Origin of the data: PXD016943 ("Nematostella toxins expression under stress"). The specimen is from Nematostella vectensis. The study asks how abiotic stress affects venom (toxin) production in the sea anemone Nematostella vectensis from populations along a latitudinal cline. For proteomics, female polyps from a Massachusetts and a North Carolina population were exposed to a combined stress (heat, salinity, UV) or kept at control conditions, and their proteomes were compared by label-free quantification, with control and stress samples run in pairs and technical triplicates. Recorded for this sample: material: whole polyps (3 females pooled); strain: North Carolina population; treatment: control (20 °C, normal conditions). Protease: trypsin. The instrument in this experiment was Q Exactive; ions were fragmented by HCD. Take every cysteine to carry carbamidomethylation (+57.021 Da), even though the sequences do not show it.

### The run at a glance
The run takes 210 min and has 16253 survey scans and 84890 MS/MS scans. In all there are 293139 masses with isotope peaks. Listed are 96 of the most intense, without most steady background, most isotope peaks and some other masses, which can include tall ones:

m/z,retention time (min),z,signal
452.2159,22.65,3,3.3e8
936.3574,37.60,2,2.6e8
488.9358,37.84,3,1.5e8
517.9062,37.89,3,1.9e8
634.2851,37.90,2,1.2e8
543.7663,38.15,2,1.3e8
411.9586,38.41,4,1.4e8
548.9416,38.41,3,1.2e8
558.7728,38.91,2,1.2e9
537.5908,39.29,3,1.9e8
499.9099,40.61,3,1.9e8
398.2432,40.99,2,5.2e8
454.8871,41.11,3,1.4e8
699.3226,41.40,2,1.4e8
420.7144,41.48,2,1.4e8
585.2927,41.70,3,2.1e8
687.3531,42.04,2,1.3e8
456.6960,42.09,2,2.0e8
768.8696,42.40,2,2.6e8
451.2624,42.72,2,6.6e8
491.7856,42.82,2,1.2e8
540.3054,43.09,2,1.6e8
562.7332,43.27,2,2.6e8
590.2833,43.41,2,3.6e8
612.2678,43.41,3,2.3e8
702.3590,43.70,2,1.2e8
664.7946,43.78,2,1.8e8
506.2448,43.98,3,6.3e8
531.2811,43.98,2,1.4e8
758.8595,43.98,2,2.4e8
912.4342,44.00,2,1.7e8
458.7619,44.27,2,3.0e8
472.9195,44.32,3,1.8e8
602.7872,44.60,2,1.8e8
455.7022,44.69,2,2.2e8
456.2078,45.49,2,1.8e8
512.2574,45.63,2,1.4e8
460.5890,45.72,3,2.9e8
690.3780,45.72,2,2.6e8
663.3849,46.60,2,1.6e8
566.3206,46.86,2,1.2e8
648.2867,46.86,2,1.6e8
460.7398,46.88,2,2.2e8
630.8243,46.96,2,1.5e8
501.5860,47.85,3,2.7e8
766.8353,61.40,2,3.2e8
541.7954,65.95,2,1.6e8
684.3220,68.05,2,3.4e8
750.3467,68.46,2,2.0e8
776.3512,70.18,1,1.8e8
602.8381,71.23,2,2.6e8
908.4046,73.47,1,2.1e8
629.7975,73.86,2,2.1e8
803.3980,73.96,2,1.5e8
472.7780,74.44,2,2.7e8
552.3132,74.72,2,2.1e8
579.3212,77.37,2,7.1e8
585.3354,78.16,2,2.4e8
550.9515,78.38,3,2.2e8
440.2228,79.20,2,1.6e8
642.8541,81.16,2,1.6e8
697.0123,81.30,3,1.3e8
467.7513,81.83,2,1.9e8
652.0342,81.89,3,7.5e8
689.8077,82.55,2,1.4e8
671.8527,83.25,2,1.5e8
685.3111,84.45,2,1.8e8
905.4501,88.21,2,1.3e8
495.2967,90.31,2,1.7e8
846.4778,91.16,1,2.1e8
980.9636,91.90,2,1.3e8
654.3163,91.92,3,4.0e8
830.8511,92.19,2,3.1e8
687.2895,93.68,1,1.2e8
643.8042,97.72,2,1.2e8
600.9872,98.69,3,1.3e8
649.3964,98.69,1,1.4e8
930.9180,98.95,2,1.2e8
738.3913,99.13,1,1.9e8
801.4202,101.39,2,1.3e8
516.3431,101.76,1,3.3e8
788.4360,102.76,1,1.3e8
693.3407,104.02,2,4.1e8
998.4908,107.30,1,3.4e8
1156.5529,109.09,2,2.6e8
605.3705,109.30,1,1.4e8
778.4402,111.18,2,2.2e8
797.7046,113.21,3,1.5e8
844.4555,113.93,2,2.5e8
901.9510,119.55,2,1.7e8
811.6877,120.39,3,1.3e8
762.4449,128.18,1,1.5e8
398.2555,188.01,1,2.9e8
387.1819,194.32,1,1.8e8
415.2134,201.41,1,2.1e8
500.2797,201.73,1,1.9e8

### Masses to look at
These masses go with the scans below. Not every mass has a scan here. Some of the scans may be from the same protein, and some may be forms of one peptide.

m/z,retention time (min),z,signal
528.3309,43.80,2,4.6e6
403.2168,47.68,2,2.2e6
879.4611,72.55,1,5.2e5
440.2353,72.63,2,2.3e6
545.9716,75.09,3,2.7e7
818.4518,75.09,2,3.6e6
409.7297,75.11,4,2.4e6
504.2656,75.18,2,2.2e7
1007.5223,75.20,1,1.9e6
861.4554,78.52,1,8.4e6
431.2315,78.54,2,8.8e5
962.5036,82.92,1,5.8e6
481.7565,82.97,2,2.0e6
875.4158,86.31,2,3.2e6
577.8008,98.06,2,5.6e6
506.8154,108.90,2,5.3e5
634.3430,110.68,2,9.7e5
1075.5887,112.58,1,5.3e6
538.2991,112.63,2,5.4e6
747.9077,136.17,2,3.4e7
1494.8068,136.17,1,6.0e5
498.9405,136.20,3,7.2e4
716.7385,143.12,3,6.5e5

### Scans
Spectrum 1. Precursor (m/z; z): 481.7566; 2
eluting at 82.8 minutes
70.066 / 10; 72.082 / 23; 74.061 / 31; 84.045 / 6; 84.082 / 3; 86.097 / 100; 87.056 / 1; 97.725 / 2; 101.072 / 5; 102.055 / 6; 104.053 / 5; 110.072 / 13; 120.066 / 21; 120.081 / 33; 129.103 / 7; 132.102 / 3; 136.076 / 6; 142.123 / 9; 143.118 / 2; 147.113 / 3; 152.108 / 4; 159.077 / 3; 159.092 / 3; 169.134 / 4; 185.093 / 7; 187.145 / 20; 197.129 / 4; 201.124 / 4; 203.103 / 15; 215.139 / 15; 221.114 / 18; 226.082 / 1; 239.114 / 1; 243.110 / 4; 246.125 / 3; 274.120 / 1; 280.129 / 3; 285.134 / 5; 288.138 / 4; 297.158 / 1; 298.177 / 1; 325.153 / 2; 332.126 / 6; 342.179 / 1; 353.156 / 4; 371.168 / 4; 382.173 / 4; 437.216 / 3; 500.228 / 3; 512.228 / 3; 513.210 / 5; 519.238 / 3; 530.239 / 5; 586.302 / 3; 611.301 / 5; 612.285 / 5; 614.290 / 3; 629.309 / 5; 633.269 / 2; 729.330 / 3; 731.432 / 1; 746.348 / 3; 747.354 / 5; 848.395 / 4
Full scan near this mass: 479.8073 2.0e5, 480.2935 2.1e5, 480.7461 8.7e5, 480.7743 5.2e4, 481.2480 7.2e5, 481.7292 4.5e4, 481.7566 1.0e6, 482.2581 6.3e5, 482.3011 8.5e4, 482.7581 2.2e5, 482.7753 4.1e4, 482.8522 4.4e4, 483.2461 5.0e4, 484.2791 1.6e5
Rank 1: QNVGMVITT
Confidence: confident, 99%
Competing matches: nothing close
Assigned peaks:
| m/z | ion |
|---|---|
| 72.082 | immonium V |
| 74.061 | immonium T |
| 84.045 | immonium Q-NH3 |
| 86.097 | immonium L/I |
| 87.056 | immonium N |
| 101.072 | a1+ |
| 102.055 | y1-H2O+ |
| 104.053 | immonium M |
| 120.066 | y1+ |
| 187.145 | IT-CO internal |
| 197.129 | IT-H2O internal |
| 203.103 | y2-H2O+ |
| 215.139 | IT internal |
| 221.114 | y2+ |
| 226.082 | b2-NH3+ |
| 243.110 | b2+ |
| 288.138 | VGM internal |
| 325.153 | b3-NH3+ |
| 342.179 | b3+ |
| 382.173 | b4-NH3+ |
| 512.228 | b5-H2O+ |
| 513.210 | b5-NH3+ |
| 530.239 | b5+ |
| 611.301 | b6-H2O+ |
| 612.285 | b6-NH3+ |
| 629.309 | b6+ |

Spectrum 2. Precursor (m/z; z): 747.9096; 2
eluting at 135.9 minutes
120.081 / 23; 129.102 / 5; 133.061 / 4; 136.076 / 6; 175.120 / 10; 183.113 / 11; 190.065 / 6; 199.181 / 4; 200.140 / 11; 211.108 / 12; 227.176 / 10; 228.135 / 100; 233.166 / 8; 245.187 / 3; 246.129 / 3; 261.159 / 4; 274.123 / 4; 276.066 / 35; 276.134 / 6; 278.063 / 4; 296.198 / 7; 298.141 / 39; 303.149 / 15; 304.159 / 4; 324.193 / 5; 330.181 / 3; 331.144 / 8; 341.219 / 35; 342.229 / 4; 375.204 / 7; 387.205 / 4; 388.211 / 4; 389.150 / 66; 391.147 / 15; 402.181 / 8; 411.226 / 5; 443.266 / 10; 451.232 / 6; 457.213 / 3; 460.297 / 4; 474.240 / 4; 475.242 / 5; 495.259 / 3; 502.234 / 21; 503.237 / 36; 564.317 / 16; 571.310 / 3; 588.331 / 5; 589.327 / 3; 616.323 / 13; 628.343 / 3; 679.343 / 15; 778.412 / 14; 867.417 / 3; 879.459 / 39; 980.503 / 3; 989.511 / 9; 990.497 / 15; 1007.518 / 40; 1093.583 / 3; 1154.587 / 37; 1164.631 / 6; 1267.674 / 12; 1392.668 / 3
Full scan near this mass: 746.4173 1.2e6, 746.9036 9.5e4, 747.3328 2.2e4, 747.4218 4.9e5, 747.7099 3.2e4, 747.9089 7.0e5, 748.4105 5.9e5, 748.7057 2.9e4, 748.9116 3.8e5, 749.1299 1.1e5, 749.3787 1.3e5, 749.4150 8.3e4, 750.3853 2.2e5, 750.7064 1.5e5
Rank 1: LNLFQTVDLFER
Confidence: confident, 99%
Competing matches: nothing close
Assigned peaks:
| m/z | ion |
|---|---|
| 120.081 | immonium F |
| 175.120 | y1+ |
| 200.140 | a2+ |
| 211.108 | b2-NH3+ |
| 228.135 | b2+ |
| 233.166 | LF-CO internal |
| 261.159 | LF internal |
| 276.134 | FQ internal |
| 304.159 | y2+ |
| 324.193 | b3-NH3+ |
| 341.219 | b3+ |
| 375.204 | NLF internal |
| 451.232 | y3+ |
| 495.259 | y8-H2O++ |
| 564.317 | y4+ |
| 679.343 | y5+ |
| 778.412 | y6+ |
| 879.459 | y7+ |
| 989.511 | y8-H2O+ |
| 990.497 | y8-NH3+ |
| 1007.518 | y8+ |
| 1154.587 | y9+ |
| 1267.674 | y10+ |

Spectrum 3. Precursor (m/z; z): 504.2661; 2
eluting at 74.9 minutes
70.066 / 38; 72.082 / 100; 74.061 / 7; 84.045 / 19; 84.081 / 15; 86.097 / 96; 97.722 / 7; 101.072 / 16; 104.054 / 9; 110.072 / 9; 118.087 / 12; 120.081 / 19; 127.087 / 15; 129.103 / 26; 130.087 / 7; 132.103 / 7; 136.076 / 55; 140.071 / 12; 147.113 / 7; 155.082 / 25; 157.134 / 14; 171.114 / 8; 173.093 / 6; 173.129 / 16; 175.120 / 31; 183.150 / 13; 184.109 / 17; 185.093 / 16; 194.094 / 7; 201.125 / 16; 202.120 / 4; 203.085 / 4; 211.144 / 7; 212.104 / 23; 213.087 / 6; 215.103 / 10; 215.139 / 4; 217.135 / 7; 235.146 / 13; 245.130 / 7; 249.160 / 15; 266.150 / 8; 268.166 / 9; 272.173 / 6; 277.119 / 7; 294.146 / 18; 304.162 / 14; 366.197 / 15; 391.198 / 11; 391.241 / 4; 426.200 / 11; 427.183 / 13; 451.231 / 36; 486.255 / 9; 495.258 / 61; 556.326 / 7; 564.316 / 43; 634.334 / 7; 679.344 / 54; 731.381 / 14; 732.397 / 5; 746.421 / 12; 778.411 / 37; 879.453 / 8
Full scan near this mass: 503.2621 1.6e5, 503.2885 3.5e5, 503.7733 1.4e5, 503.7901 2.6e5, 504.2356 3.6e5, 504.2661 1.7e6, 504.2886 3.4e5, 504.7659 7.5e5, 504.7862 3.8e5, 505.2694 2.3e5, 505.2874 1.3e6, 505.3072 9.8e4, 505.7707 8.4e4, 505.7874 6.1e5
Compared with scan 2, this peptide measures about 487.29 Da lighter. Recurring here: scan 2's y1+, y2+, y3+, y4+, y5+, y6+ and y7+.
Rank 1: QTVDLFER
Confidence: confident, 99%
Competing matches: nothing close
Assigned peaks:
| m/z | ion |
|---|---|
| 72.082 | immonium V |
| 74.061 | immonium T |
| 84.045 | immonium E-H2O |
| 86.097 | immonium L/I |
| 101.072 | a1+ |
| 120.081 | immonium F |
| 173.129 | TV-CO internal |
| 175.120 | y1+ |
| 201.125 | TV internal |
| 202.120 | a2+ |
| 212.104 | b2-H2O+ |
| 213.087 | b2-NH3+ |
| 215.103 | VD internal |
| 277.119 | FE internal |
| 304.162 | y2+ |
| 426.200 | b4-H2O+ |
| 427.183 | b4-NH3+ |
| 451.231 | y3+ |
| 495.258 | precursor-H2O++ |
| 564.316 | y4+ |
| 679.344 | y5+ |
| 778.411 | y6+ |
| 879.453 | y7+ |

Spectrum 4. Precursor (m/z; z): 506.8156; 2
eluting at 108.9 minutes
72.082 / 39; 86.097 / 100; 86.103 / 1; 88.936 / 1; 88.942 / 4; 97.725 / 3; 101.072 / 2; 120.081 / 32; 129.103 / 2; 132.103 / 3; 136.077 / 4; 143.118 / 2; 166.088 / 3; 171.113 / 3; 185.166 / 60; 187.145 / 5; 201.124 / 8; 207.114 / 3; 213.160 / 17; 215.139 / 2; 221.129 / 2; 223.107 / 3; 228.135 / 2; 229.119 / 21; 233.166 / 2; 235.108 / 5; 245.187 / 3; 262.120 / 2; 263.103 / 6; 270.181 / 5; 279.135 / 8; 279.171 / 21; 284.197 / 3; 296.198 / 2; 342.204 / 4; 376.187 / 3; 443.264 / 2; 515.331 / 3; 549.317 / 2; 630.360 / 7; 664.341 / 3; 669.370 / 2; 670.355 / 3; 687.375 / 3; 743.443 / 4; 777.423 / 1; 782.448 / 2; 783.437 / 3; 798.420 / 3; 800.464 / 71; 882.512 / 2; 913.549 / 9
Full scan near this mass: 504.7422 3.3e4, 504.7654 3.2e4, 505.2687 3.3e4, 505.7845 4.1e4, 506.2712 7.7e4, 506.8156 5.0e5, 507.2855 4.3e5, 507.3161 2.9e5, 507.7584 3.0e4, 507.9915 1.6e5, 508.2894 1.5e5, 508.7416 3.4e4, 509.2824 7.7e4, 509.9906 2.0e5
Rank 1: VLGLDRLNL
Confidence: confident, 99%
Competing matches: nothing close
Assigned peaks:
| m/z | ion |
|---|---|
| 72.082 | immonium V |
| 86.097 | immonium L/I |
| 132.103 | y1+ |
| 143.118 | LG-CO internal |
| 171.113 | LG internal |
| 185.166 | a2+ |
| 213.160 | b2+ |
| 228.135 | y2-H2O+ |
| 229.119 | y2-NH3+ |
| 270.181 | b3+ |
| 284.197 | LGL internal |
| 342.204 | y3-NH3+ |
| 515.331 | y4+ |
| 630.360 | y5+ |
| 743.443 | y6+ |
| 782.448 | y7-H2O+ |
| 783.437 | y7-NH3+ |
| 800.464 | y7+ |
| 913.549 | y8+ |

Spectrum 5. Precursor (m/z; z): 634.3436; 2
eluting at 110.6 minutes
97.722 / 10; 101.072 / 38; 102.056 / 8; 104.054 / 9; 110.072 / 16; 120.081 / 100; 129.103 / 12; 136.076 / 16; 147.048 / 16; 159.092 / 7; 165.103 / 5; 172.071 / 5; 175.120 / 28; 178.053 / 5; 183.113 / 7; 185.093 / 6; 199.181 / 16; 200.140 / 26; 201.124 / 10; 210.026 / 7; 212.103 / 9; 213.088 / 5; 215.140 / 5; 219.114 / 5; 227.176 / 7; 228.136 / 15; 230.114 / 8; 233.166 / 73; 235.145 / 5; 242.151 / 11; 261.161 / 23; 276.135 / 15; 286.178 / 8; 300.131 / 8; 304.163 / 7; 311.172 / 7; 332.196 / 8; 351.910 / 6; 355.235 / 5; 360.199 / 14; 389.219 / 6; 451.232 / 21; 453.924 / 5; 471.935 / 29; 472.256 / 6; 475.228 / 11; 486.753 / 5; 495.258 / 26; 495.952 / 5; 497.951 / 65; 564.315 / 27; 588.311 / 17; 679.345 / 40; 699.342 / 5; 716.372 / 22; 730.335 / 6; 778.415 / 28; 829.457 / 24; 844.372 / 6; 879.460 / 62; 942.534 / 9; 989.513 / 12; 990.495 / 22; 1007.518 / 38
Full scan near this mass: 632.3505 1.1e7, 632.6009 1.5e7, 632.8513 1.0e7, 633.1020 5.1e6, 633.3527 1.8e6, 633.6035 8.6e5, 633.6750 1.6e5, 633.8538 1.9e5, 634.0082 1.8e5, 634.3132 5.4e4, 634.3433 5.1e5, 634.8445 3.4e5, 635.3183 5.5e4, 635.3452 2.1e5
Relative to scan 2, the neutral mass is about 227.13 Da lighter. The peaks in common include that scan's y1+, y2+, y3+, y4+, y5+, y6+, y7+ and y8+.
Rank 1: LFQTVDLFER
Confidence: confident, 99%
Competing matches: nothing close
Assigned peaks:
| m/z | ion |
|---|---|
| 101.072 | immonium Q |
| 102.056 | immonium E |
| 120.081 | immonium F |
| 175.120 | y1+ |
| 183.113 | TV-H2O internal |
| 201.124 | TV internal |
| 212.103 | QT-H2O internal |
| 230.114 | QT internal |
| 233.166 | a2+ |
| 261.161 | b2+ |
| 276.135 | FQ internal |
| 304.163 | y2+ |
| 389.219 | b3+ |
| 451.232 | y3+ |
| 472.256 | b4-H2O+ |
| 495.258 | y8-H2O++ |
| 564.315 | y4+ |
| 679.345 | y5+ |
| 778.415 | y6+ |
| 879.460 | y7+ |
| 989.513 | y8-H2O+ |
| 990.495 | y8-NH3+ |
| 1007.518 | y8+ |

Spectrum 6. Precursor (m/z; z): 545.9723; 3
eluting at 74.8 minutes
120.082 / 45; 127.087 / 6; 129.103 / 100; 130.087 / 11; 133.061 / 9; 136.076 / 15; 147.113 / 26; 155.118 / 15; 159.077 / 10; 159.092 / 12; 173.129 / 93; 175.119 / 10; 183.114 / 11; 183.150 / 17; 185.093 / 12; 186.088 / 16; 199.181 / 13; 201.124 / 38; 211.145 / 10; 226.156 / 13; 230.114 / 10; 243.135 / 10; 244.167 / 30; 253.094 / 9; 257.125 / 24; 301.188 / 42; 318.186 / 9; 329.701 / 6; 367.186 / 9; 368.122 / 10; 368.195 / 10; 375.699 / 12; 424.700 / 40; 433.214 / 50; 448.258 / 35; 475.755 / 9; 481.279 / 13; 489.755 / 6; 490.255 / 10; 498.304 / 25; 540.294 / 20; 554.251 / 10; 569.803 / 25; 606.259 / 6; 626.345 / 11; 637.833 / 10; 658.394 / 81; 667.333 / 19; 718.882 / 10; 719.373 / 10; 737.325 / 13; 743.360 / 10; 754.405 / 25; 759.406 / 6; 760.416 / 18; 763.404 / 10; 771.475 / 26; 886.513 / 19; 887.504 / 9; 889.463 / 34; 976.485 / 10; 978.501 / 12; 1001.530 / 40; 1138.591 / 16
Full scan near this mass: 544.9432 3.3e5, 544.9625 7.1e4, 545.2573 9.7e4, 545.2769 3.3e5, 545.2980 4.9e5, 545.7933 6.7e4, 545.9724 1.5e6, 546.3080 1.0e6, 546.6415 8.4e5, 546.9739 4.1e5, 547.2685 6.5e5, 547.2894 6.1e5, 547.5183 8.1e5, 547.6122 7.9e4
Rank 1: KANALHDDLPLFGPK
Confidence: confident, 99%
Competing matches: nothing close
Assigned peaks:
| m/z | ion |
|---|---|
| 120.082 | immonium F |
| 129.103 | y1-H2O+ |
| 130.087 | y1-NH3+ |
| 147.113 | y1+ |
| 183.114 | b2-NH3+ |
| 183.150 | LP-CO internal |
| 186.088 | AN internal |
| 211.145 | LP internal |
| 226.156 | y2-H2O+ |
| 244.167 | y2+ |
| 253.094 | HD internal |
| 257.125 | ANA internal |
| 301.188 | y3+ |
| 318.186 | b6++ |
| 329.701 | y6++ |
| 367.186 | b7-NH3++ |
| 368.122 | HDD internal |
| 368.195 | b4-NH3+ |
| 375.699 | b7++ |
| 424.700 | b8-NH3++ |
| 433.214 | b8++ |
| 448.258 | y4+ |
| 481.279 | b5-NH3+ |
| 489.755 | b9++ |
| 498.304 | b5+ |
| 540.294 | precursor-NH3+++ |
| 569.803 | y10++ |
| 626.345 | y11++ |
| 658.394 | y6+ |
| 718.882 | y13++ |
| 754.405 | y14++ |
| 771.475 | y7+ |
| 886.513 | y8+ |
| 978.501 | b9+ |
| 1001.530 | y9+ |
| 1138.591 | y10+ |

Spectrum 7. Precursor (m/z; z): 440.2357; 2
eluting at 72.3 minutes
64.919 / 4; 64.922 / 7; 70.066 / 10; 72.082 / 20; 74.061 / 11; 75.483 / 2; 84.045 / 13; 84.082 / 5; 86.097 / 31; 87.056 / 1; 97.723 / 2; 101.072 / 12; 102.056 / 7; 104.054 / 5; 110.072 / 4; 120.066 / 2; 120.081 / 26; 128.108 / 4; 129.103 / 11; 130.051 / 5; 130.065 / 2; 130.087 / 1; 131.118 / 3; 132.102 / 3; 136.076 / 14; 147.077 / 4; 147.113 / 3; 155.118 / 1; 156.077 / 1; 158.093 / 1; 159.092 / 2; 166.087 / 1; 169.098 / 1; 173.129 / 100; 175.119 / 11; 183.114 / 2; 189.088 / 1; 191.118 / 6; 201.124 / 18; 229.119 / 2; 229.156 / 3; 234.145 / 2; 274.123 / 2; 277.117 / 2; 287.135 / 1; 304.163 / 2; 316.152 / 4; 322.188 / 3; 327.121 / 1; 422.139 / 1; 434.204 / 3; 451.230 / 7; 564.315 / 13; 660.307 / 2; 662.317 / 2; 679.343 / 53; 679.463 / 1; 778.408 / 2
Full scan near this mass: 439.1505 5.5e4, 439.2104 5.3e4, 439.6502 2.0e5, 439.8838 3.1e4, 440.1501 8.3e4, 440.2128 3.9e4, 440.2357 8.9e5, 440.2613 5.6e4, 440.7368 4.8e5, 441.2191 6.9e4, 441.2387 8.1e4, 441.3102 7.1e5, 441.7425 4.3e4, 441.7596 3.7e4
Relative to scan 3, this peptide measures about 128.06 Da lighter. The peaks in common include that scan's y1+, y2+, y3+, y4+, y5+ and y6+.
Rank 1: TVDLFER
Confidence: confident, 99%
Competing matches: nothing close
Assigned peaks:
| m/z | ion |
|---|---|
| 72.082 | immonium V |
| 74.061 | a1+ |
| 84.045 | immonium E-H2O |
| 86.097 | immonium L/I |
| 102.056 | immonium E |
| 120.081 | immonium F |
| 158.093 | y1-NH3+ |
| 173.129 | a2+ |
| 175.119 | y1+ |
| 183.114 | b2-H2O+ |
| 201.124 | b2+ |
| 229.119 | DL internal |
| 277.117 | FE internal |
| 287.135 | y2-NH3+ |
| 304.163 | y2+ |
| 316.152 | b3+ |
| 434.204 | y3-NH3+ |
| 451.230 | y3+ |
| 564.315 | y4+ |
| 662.317 | y5-NH3+ |
| 679.343 | y5+ |
| 778.408 | y6+ |

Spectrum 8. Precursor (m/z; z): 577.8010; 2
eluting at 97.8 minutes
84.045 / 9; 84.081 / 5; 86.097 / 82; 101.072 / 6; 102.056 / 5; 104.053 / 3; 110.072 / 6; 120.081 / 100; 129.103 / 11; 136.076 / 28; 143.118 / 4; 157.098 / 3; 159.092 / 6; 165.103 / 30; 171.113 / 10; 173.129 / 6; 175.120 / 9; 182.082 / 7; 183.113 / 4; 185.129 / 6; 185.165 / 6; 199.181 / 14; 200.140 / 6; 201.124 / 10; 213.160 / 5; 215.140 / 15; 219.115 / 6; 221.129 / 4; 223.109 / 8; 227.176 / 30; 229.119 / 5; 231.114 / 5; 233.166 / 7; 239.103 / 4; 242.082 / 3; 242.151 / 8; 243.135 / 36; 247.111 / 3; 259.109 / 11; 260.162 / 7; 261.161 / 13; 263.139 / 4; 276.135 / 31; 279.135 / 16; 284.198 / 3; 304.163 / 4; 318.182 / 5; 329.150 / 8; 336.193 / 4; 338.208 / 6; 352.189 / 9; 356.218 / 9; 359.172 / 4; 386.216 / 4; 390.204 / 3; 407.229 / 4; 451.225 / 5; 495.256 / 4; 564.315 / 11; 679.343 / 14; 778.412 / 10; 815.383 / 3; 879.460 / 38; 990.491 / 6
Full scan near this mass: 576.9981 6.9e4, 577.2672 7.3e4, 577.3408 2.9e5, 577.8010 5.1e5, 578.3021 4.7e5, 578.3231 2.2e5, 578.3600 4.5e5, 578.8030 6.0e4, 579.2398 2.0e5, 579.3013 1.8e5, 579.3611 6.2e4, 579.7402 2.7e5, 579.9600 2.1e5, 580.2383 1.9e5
Relative to scan 5, this peptide measures about 113.09 Da lighter. Shared peaks include that scan's y1+, y2+, y4+, y5+, y6+ and y7+. Moved by the same mass: that scan's b3+ to 276.135 (b2+ here).
Rank 1: FQTVDLFER
Confidence: confident, 99%
Competing matches: nothing close
Assigned peaks:
| m/z | ion |
|---|---|
| 84.045 | immonium E-H2O |
| 86.097 | immonium L/I |
| 101.072 | immonium Q |
| 102.056 | immonium E |
| 120.081 | immonium F |
| 173.129 | TV-CO internal |
| 175.120 | y1+ |
| 183.113 | TV-H2O internal |
| 201.124 | TV internal |
| 229.119 | DL internal |
| 233.166 | LF-CO internal |
| 259.109 | b2-NH3+ |
| 261.161 | LF internal |
| 276.135 | b2+ |
| 304.163 | y2+ |
| 359.172 | b3-H2O+ |
| 390.204 | LFE internal |
| 495.256 | y8-H2O++ |
| 564.315 | y4+ |
| 679.343 | y5+ |
| 778.412 | y6+ |
| 879.460 | y7+ |
| 990.491 | y8-NH3+ |

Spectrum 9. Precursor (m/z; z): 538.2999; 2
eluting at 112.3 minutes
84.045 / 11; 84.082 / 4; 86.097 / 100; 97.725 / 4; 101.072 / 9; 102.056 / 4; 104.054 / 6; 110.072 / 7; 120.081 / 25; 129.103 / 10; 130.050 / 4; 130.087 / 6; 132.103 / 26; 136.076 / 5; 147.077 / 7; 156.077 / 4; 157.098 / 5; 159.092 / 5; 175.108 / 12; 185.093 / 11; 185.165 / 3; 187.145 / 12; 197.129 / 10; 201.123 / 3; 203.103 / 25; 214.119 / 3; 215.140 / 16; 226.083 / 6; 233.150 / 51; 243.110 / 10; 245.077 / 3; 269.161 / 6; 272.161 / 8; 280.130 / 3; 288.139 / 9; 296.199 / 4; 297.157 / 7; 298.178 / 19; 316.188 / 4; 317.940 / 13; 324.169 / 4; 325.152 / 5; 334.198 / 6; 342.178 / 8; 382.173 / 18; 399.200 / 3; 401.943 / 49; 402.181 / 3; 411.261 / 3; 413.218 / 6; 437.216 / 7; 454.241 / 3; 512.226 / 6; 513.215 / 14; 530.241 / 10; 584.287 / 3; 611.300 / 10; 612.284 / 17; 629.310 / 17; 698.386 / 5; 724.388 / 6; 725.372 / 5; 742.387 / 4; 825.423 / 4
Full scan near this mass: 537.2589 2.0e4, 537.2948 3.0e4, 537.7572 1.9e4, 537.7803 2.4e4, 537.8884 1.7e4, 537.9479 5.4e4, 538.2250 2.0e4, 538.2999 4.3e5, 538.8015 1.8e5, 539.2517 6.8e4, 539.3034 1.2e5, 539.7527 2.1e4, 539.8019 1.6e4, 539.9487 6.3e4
Against scan 1, this peptide measures about 113.09 Da heavier. The peaks in common include scan 1's b2+, b3+, b5+ and b6+. Moved by the same mass: that scan's y1+ to 233.150 (y2+ here), y2+ to 334.198 (y3+ here).
Rank 1: QNVGMVITTL
Confidence: confident, 99%
Competing matches: nothing close
Assigned peaks:
| m/z | ion |
|---|---|
| 84.045 | immonium Q-NH3 |
| 86.097 | immonium L/I |
| 101.072 | a1+ |
| 104.054 | immonium M |
| 129.103 | VG-CO internal |
| 132.103 | y1+ |
| 157.098 | VG internal |
| 175.108 | TT-CO internal |
| 185.093 | TT-H2O internal |
| 203.103 | TT internal |
| 214.119 | NV internal |
| 215.140 | y2-H2O+ |
| 226.083 | b2-NH3+ |
| 233.150 | y2+ |
| 243.110 | b2+ |
| 288.139 | VGM internal |
| 316.188 | y3-H2O+ |
| 324.169 | b3-H2O+ |
| 325.152 | b3-NH3+ |
| 334.198 | y3+ |
| 342.178 | b3+ |
| 382.173 | b4-NH3+ |
| 399.200 | b4+ |
| 402.181 | NVGM internal |
| 512.226 | b5-H2O+ |
| 513.215 | b5-NH3+ |
| 530.241 | b5+ |
| 611.300 | b6-H2O+ |
| 612.284 | b6-NH3+ |
| 629.310 | b6+ |
| 724.388 | b7-H2O+ |
| 725.372 | b7-NH3+ |
| 742.387 | b7+ |

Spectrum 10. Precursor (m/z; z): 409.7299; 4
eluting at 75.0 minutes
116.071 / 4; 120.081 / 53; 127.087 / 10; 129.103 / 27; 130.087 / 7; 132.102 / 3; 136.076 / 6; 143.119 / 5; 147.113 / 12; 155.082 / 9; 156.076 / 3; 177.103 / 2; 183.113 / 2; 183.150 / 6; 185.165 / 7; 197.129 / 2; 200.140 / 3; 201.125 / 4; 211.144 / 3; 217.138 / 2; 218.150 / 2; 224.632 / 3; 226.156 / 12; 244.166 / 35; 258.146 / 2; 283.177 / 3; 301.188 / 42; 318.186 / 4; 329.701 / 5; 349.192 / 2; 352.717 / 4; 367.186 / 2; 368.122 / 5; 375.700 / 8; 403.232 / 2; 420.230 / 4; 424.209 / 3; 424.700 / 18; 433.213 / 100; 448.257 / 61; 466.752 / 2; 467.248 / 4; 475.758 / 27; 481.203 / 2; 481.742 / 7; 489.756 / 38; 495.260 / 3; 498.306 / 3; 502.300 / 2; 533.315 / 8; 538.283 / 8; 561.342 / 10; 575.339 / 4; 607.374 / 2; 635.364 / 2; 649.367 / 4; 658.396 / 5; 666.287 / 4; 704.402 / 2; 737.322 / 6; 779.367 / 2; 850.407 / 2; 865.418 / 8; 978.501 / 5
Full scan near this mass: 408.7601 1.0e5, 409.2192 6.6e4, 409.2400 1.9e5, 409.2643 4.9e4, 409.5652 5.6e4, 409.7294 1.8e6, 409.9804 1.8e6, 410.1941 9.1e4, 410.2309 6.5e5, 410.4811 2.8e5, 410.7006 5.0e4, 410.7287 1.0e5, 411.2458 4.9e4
The same neutral mass as scan 6, at another charge and at about the same time. Recurring here: scan 6's b9+, b9++, y1+, y2+, y3+, y4+, y6+ and y6++.
Rank 1: KANALHDDLPLFGPK
Confidence: confident, 99%
Competing matches: nothing close
Assigned peaks:
| m/z | ion |
|---|---|
| 120.081 | immonium F |
| 127.087 | GP-CO internal |
| 129.103 | y1-H2O+ |
| 130.087 | y1-NH3+ |
| 147.113 | y1+ |
| 155.082 | GP internal |
| 183.113 | b2-NH3+ |
| 183.150 | LP-CO internal |
| 200.140 | b2+ |
| 211.144 | LP internal |
| 224.632 | y4++ |
| 226.156 | y2-H2O+ |
| 244.166 | y2+ |
| 283.177 | y3-H2O+ |
| 301.188 | y3+ |
| 318.186 | b6++ |
| 329.701 | y6++ |
| 367.186 | b7-NH3++ |
| 368.122 | HDD internal |
| 375.700 | b7++ |
| 424.209 | b8-H2O++ |
| 424.700 | b8-NH3++ |
| 433.213 | b8++ |
| 448.257 | y4+ |
| 481.203 | LHDD internal |
| 489.756 | b9++ |
| 498.306 | b5+ |
| 538.283 | b10++ |
| 561.342 | y5+ |
| 607.374 | a6+ |
| 635.364 | b6+ |
| 658.396 | y6+ |
| 865.418 | b8+ |
| 978.501 | b9+ |

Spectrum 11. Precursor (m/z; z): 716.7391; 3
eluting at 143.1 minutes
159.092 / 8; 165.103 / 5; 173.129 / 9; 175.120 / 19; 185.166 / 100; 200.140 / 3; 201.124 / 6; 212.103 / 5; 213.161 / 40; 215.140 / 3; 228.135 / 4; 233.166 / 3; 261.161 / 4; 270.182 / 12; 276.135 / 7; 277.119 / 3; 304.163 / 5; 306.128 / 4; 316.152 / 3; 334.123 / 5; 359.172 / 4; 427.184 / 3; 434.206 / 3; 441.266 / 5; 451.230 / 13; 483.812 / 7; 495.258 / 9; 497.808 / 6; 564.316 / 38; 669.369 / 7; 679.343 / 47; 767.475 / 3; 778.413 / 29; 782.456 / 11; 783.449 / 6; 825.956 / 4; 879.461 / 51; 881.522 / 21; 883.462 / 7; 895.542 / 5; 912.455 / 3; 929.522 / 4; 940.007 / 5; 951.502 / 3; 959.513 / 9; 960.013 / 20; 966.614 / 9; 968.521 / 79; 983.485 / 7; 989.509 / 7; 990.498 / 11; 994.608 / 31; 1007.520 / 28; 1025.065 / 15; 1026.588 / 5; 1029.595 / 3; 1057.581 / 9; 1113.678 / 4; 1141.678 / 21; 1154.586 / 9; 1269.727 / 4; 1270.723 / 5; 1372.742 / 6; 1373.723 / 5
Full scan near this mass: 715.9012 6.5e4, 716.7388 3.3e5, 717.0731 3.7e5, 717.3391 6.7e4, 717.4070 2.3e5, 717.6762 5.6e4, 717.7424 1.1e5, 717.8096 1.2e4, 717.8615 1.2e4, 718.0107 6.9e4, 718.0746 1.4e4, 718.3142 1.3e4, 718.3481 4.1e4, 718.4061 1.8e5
Relative to scan 2, this peptide measures about 653.39 Da heavier. The peaks in common include scan 2's y2+, y3+, y4+, y5+, y6+, y7+, y8+ and y9+. Shifted by that mass: scan 2's b2+ to 881.522 (b8+ here), b3+ to 994.608 (b9+ here).
Rank 1: VLGLDRLNLFQTVDLFER
Confidence: confident, 99%
Competing matches: nothing close
Assigned peaks:
| m/z | ion |
|---|---|
| 173.129 | TV-CO internal |
| 175.120 | y1+ |
| 185.166 | a2+ |
| 200.140 | LN-CO internal |
| 201.124 | TV internal |
| 213.161 | b2+ |
| 228.135 | LN internal |
| 233.166 | LF-CO internal |
| 261.161 | LF internal |
| 270.182 | b3+ |
| 276.135 | FQ internal |
| 277.119 | FE internal |
| 304.163 | y2+ |
| 316.152 | TVD internal |
| 434.206 | y3-NH3+ |
| 441.266 | b8++ |
| 451.230 | y3+ |
| 495.258 | y8-H2O++ |
| 497.808 | b9++ |
| 564.316 | y4+ |
| 679.343 | y5+ |
| 767.475 | b7+ |
| 778.413 | y6+ |
| 825.956 | y13++ |
| 879.461 | y7+ |
| 881.522 | b8+ |
| 883.462 | y14++ |
| 940.007 | y15++ |
| 959.513 | y16-H2O++ |
| 960.013 | y16-NH3++ |
| 966.614 | a9+ |
| 968.521 | y16++ |
| 989.509 | y8-H2O+ |
| 990.498 | y8-NH3+ |
| 994.608 | b9+ |
| 1007.520 | y8+ |
| 1025.065 | y17++ |
| 1113.678 | a10+ |
| 1141.678 | b10+ |
| 1154.586 | y9+ |
| 1269.727 | b11+ |
| 1270.723 | b11+ iso1 |

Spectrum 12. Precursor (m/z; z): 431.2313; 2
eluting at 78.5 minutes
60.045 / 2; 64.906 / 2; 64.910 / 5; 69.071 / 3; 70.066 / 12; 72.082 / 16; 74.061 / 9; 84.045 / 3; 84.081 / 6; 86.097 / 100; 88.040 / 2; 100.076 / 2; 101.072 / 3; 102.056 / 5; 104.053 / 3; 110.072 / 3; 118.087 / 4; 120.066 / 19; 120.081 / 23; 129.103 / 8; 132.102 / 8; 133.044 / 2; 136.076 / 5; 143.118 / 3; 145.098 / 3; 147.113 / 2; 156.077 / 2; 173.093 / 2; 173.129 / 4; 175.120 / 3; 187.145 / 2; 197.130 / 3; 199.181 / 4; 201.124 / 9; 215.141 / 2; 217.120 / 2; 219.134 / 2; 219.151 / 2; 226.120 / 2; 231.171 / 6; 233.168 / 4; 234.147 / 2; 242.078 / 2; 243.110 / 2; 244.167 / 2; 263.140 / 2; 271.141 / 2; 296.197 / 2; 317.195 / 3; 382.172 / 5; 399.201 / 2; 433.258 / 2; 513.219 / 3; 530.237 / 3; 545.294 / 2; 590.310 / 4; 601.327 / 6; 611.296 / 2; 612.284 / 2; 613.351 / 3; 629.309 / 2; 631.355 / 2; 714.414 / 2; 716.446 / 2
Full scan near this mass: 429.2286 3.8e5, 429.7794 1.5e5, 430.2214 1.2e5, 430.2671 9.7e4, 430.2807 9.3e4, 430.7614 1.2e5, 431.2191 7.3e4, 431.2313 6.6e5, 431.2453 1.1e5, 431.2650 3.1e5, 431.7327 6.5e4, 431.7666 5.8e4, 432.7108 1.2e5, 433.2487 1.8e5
Against scan 1, the neutral mass is about 101.05 Da lighter. The peaks in common include scan 1's b2+, b5+, b6+ and y1+.
Rank 1: QNVGMVIT
Confidence: confident, 98%
Competing matches: nothing close
Assigned peaks:
| m/z | ion |
|---|---|
| 72.082 | immonium V |
| 74.061 | immonium T |
| 84.045 | immonium Q-NH3 |
| 86.097 | immonium L/I |
| 101.072 | a1+ |
| 102.056 | y1-H2O+ |
| 104.053 | immonium M |
| 120.066 | y1+ |
| 215.141 | y2-H2O+ |
| 243.110 | b2+ |
| 271.141 | NVG internal |
| 382.172 | b4-NH3+ |
| 399.201 | b4+ |
| 513.219 | b5-NH3+ |
| 530.237 | b5+ |
| 611.296 | b6-H2O+ |
| 612.284 | b6-NH3+ |
| 629.309 | b6+ |

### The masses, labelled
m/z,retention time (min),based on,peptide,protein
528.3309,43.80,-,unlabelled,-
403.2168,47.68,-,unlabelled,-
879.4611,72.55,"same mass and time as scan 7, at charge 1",TVDLFER,Calponin-homology (CH) domain-containing protein (A7RPE4)
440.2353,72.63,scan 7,TVDLFER,Calponin-homology (CH) domain-containing protein (A7RPE4)
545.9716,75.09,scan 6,KANALHDDLPLFGPK,Calponin-homology (CH) domain-containing protein (A7RPE4)
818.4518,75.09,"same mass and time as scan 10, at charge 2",KANALHDDLPLFGPK,Calponin-homology (CH) domain-containing protein (A7RPE4)
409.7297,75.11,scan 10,KANALHDDLPLFGPK,Calponin-homology (CH) domain-containing protein (A7RPE4)
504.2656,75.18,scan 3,QTVDLFER,Calponin-homology (CH) domain-containing protein (A7RPE4)
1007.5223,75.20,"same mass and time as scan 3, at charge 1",QTVDLFER,Calponin-homology (CH) domain-containing protein (A7RPE4)
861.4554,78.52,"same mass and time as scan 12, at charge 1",QNVGMVIT,Calponin-homology (CH) domain-containing protein (A7RPE4)
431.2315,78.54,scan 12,QNVGMVIT,Calponin-homology (CH) domain-containing protein (A7RPE4)
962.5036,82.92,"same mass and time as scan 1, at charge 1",QNVGMVITT,Calponin-homology (CH) domain-containing protein (A7RPE4)
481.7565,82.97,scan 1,QNVGMVITT,Calponin-homology (CH) domain-containing protein (A7RPE4)
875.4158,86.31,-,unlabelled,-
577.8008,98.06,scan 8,FQTVDLFER,Calponin-homology (CH) domain-containing protein (A7RPE4)
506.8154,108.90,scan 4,VLGLDRLNL,Calponin-homology (CH) domain-containing protein (A7RPE4)
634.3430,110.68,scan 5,LFQTVDLFER,Calponin-homology (CH) domain-containing protein (A7RPE4)
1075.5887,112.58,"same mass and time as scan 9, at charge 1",QNVGMVITTL,Calponin-homology (CH) domain-containing protein (A7RPE4)
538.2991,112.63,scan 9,QNVGMVITTL,Calponin-homology (CH) domain-containing protein (A7RPE4)
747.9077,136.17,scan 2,LNLFQTVDLFER,Calponin-homology (CH) domain-containing protein (A7RPE4)
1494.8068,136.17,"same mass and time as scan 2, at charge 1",LNLFQTVDLFER,Calponin-homology (CH) domain-containing protein (A7RPE4)
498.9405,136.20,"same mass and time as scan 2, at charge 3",LNLFQTVDLFER,Calponin-homology (CH) domain-containing protein (A7RPE4)
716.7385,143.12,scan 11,VLGLDRLNLFQTVDLFER,Calponin-homology (CH) domain-containing protein (A7RPE4)

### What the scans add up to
- Scans 1, 2, 3, 4, 5, 6, 7, 8, 9, 10, 11 and 12: 11 peptides of Calponin-homology (CH) domain-containing protein (NEMVEDRAFT_v1g200103, A7RPE4). These scans cover residues 104-131 and 137-151 of its 176 residues.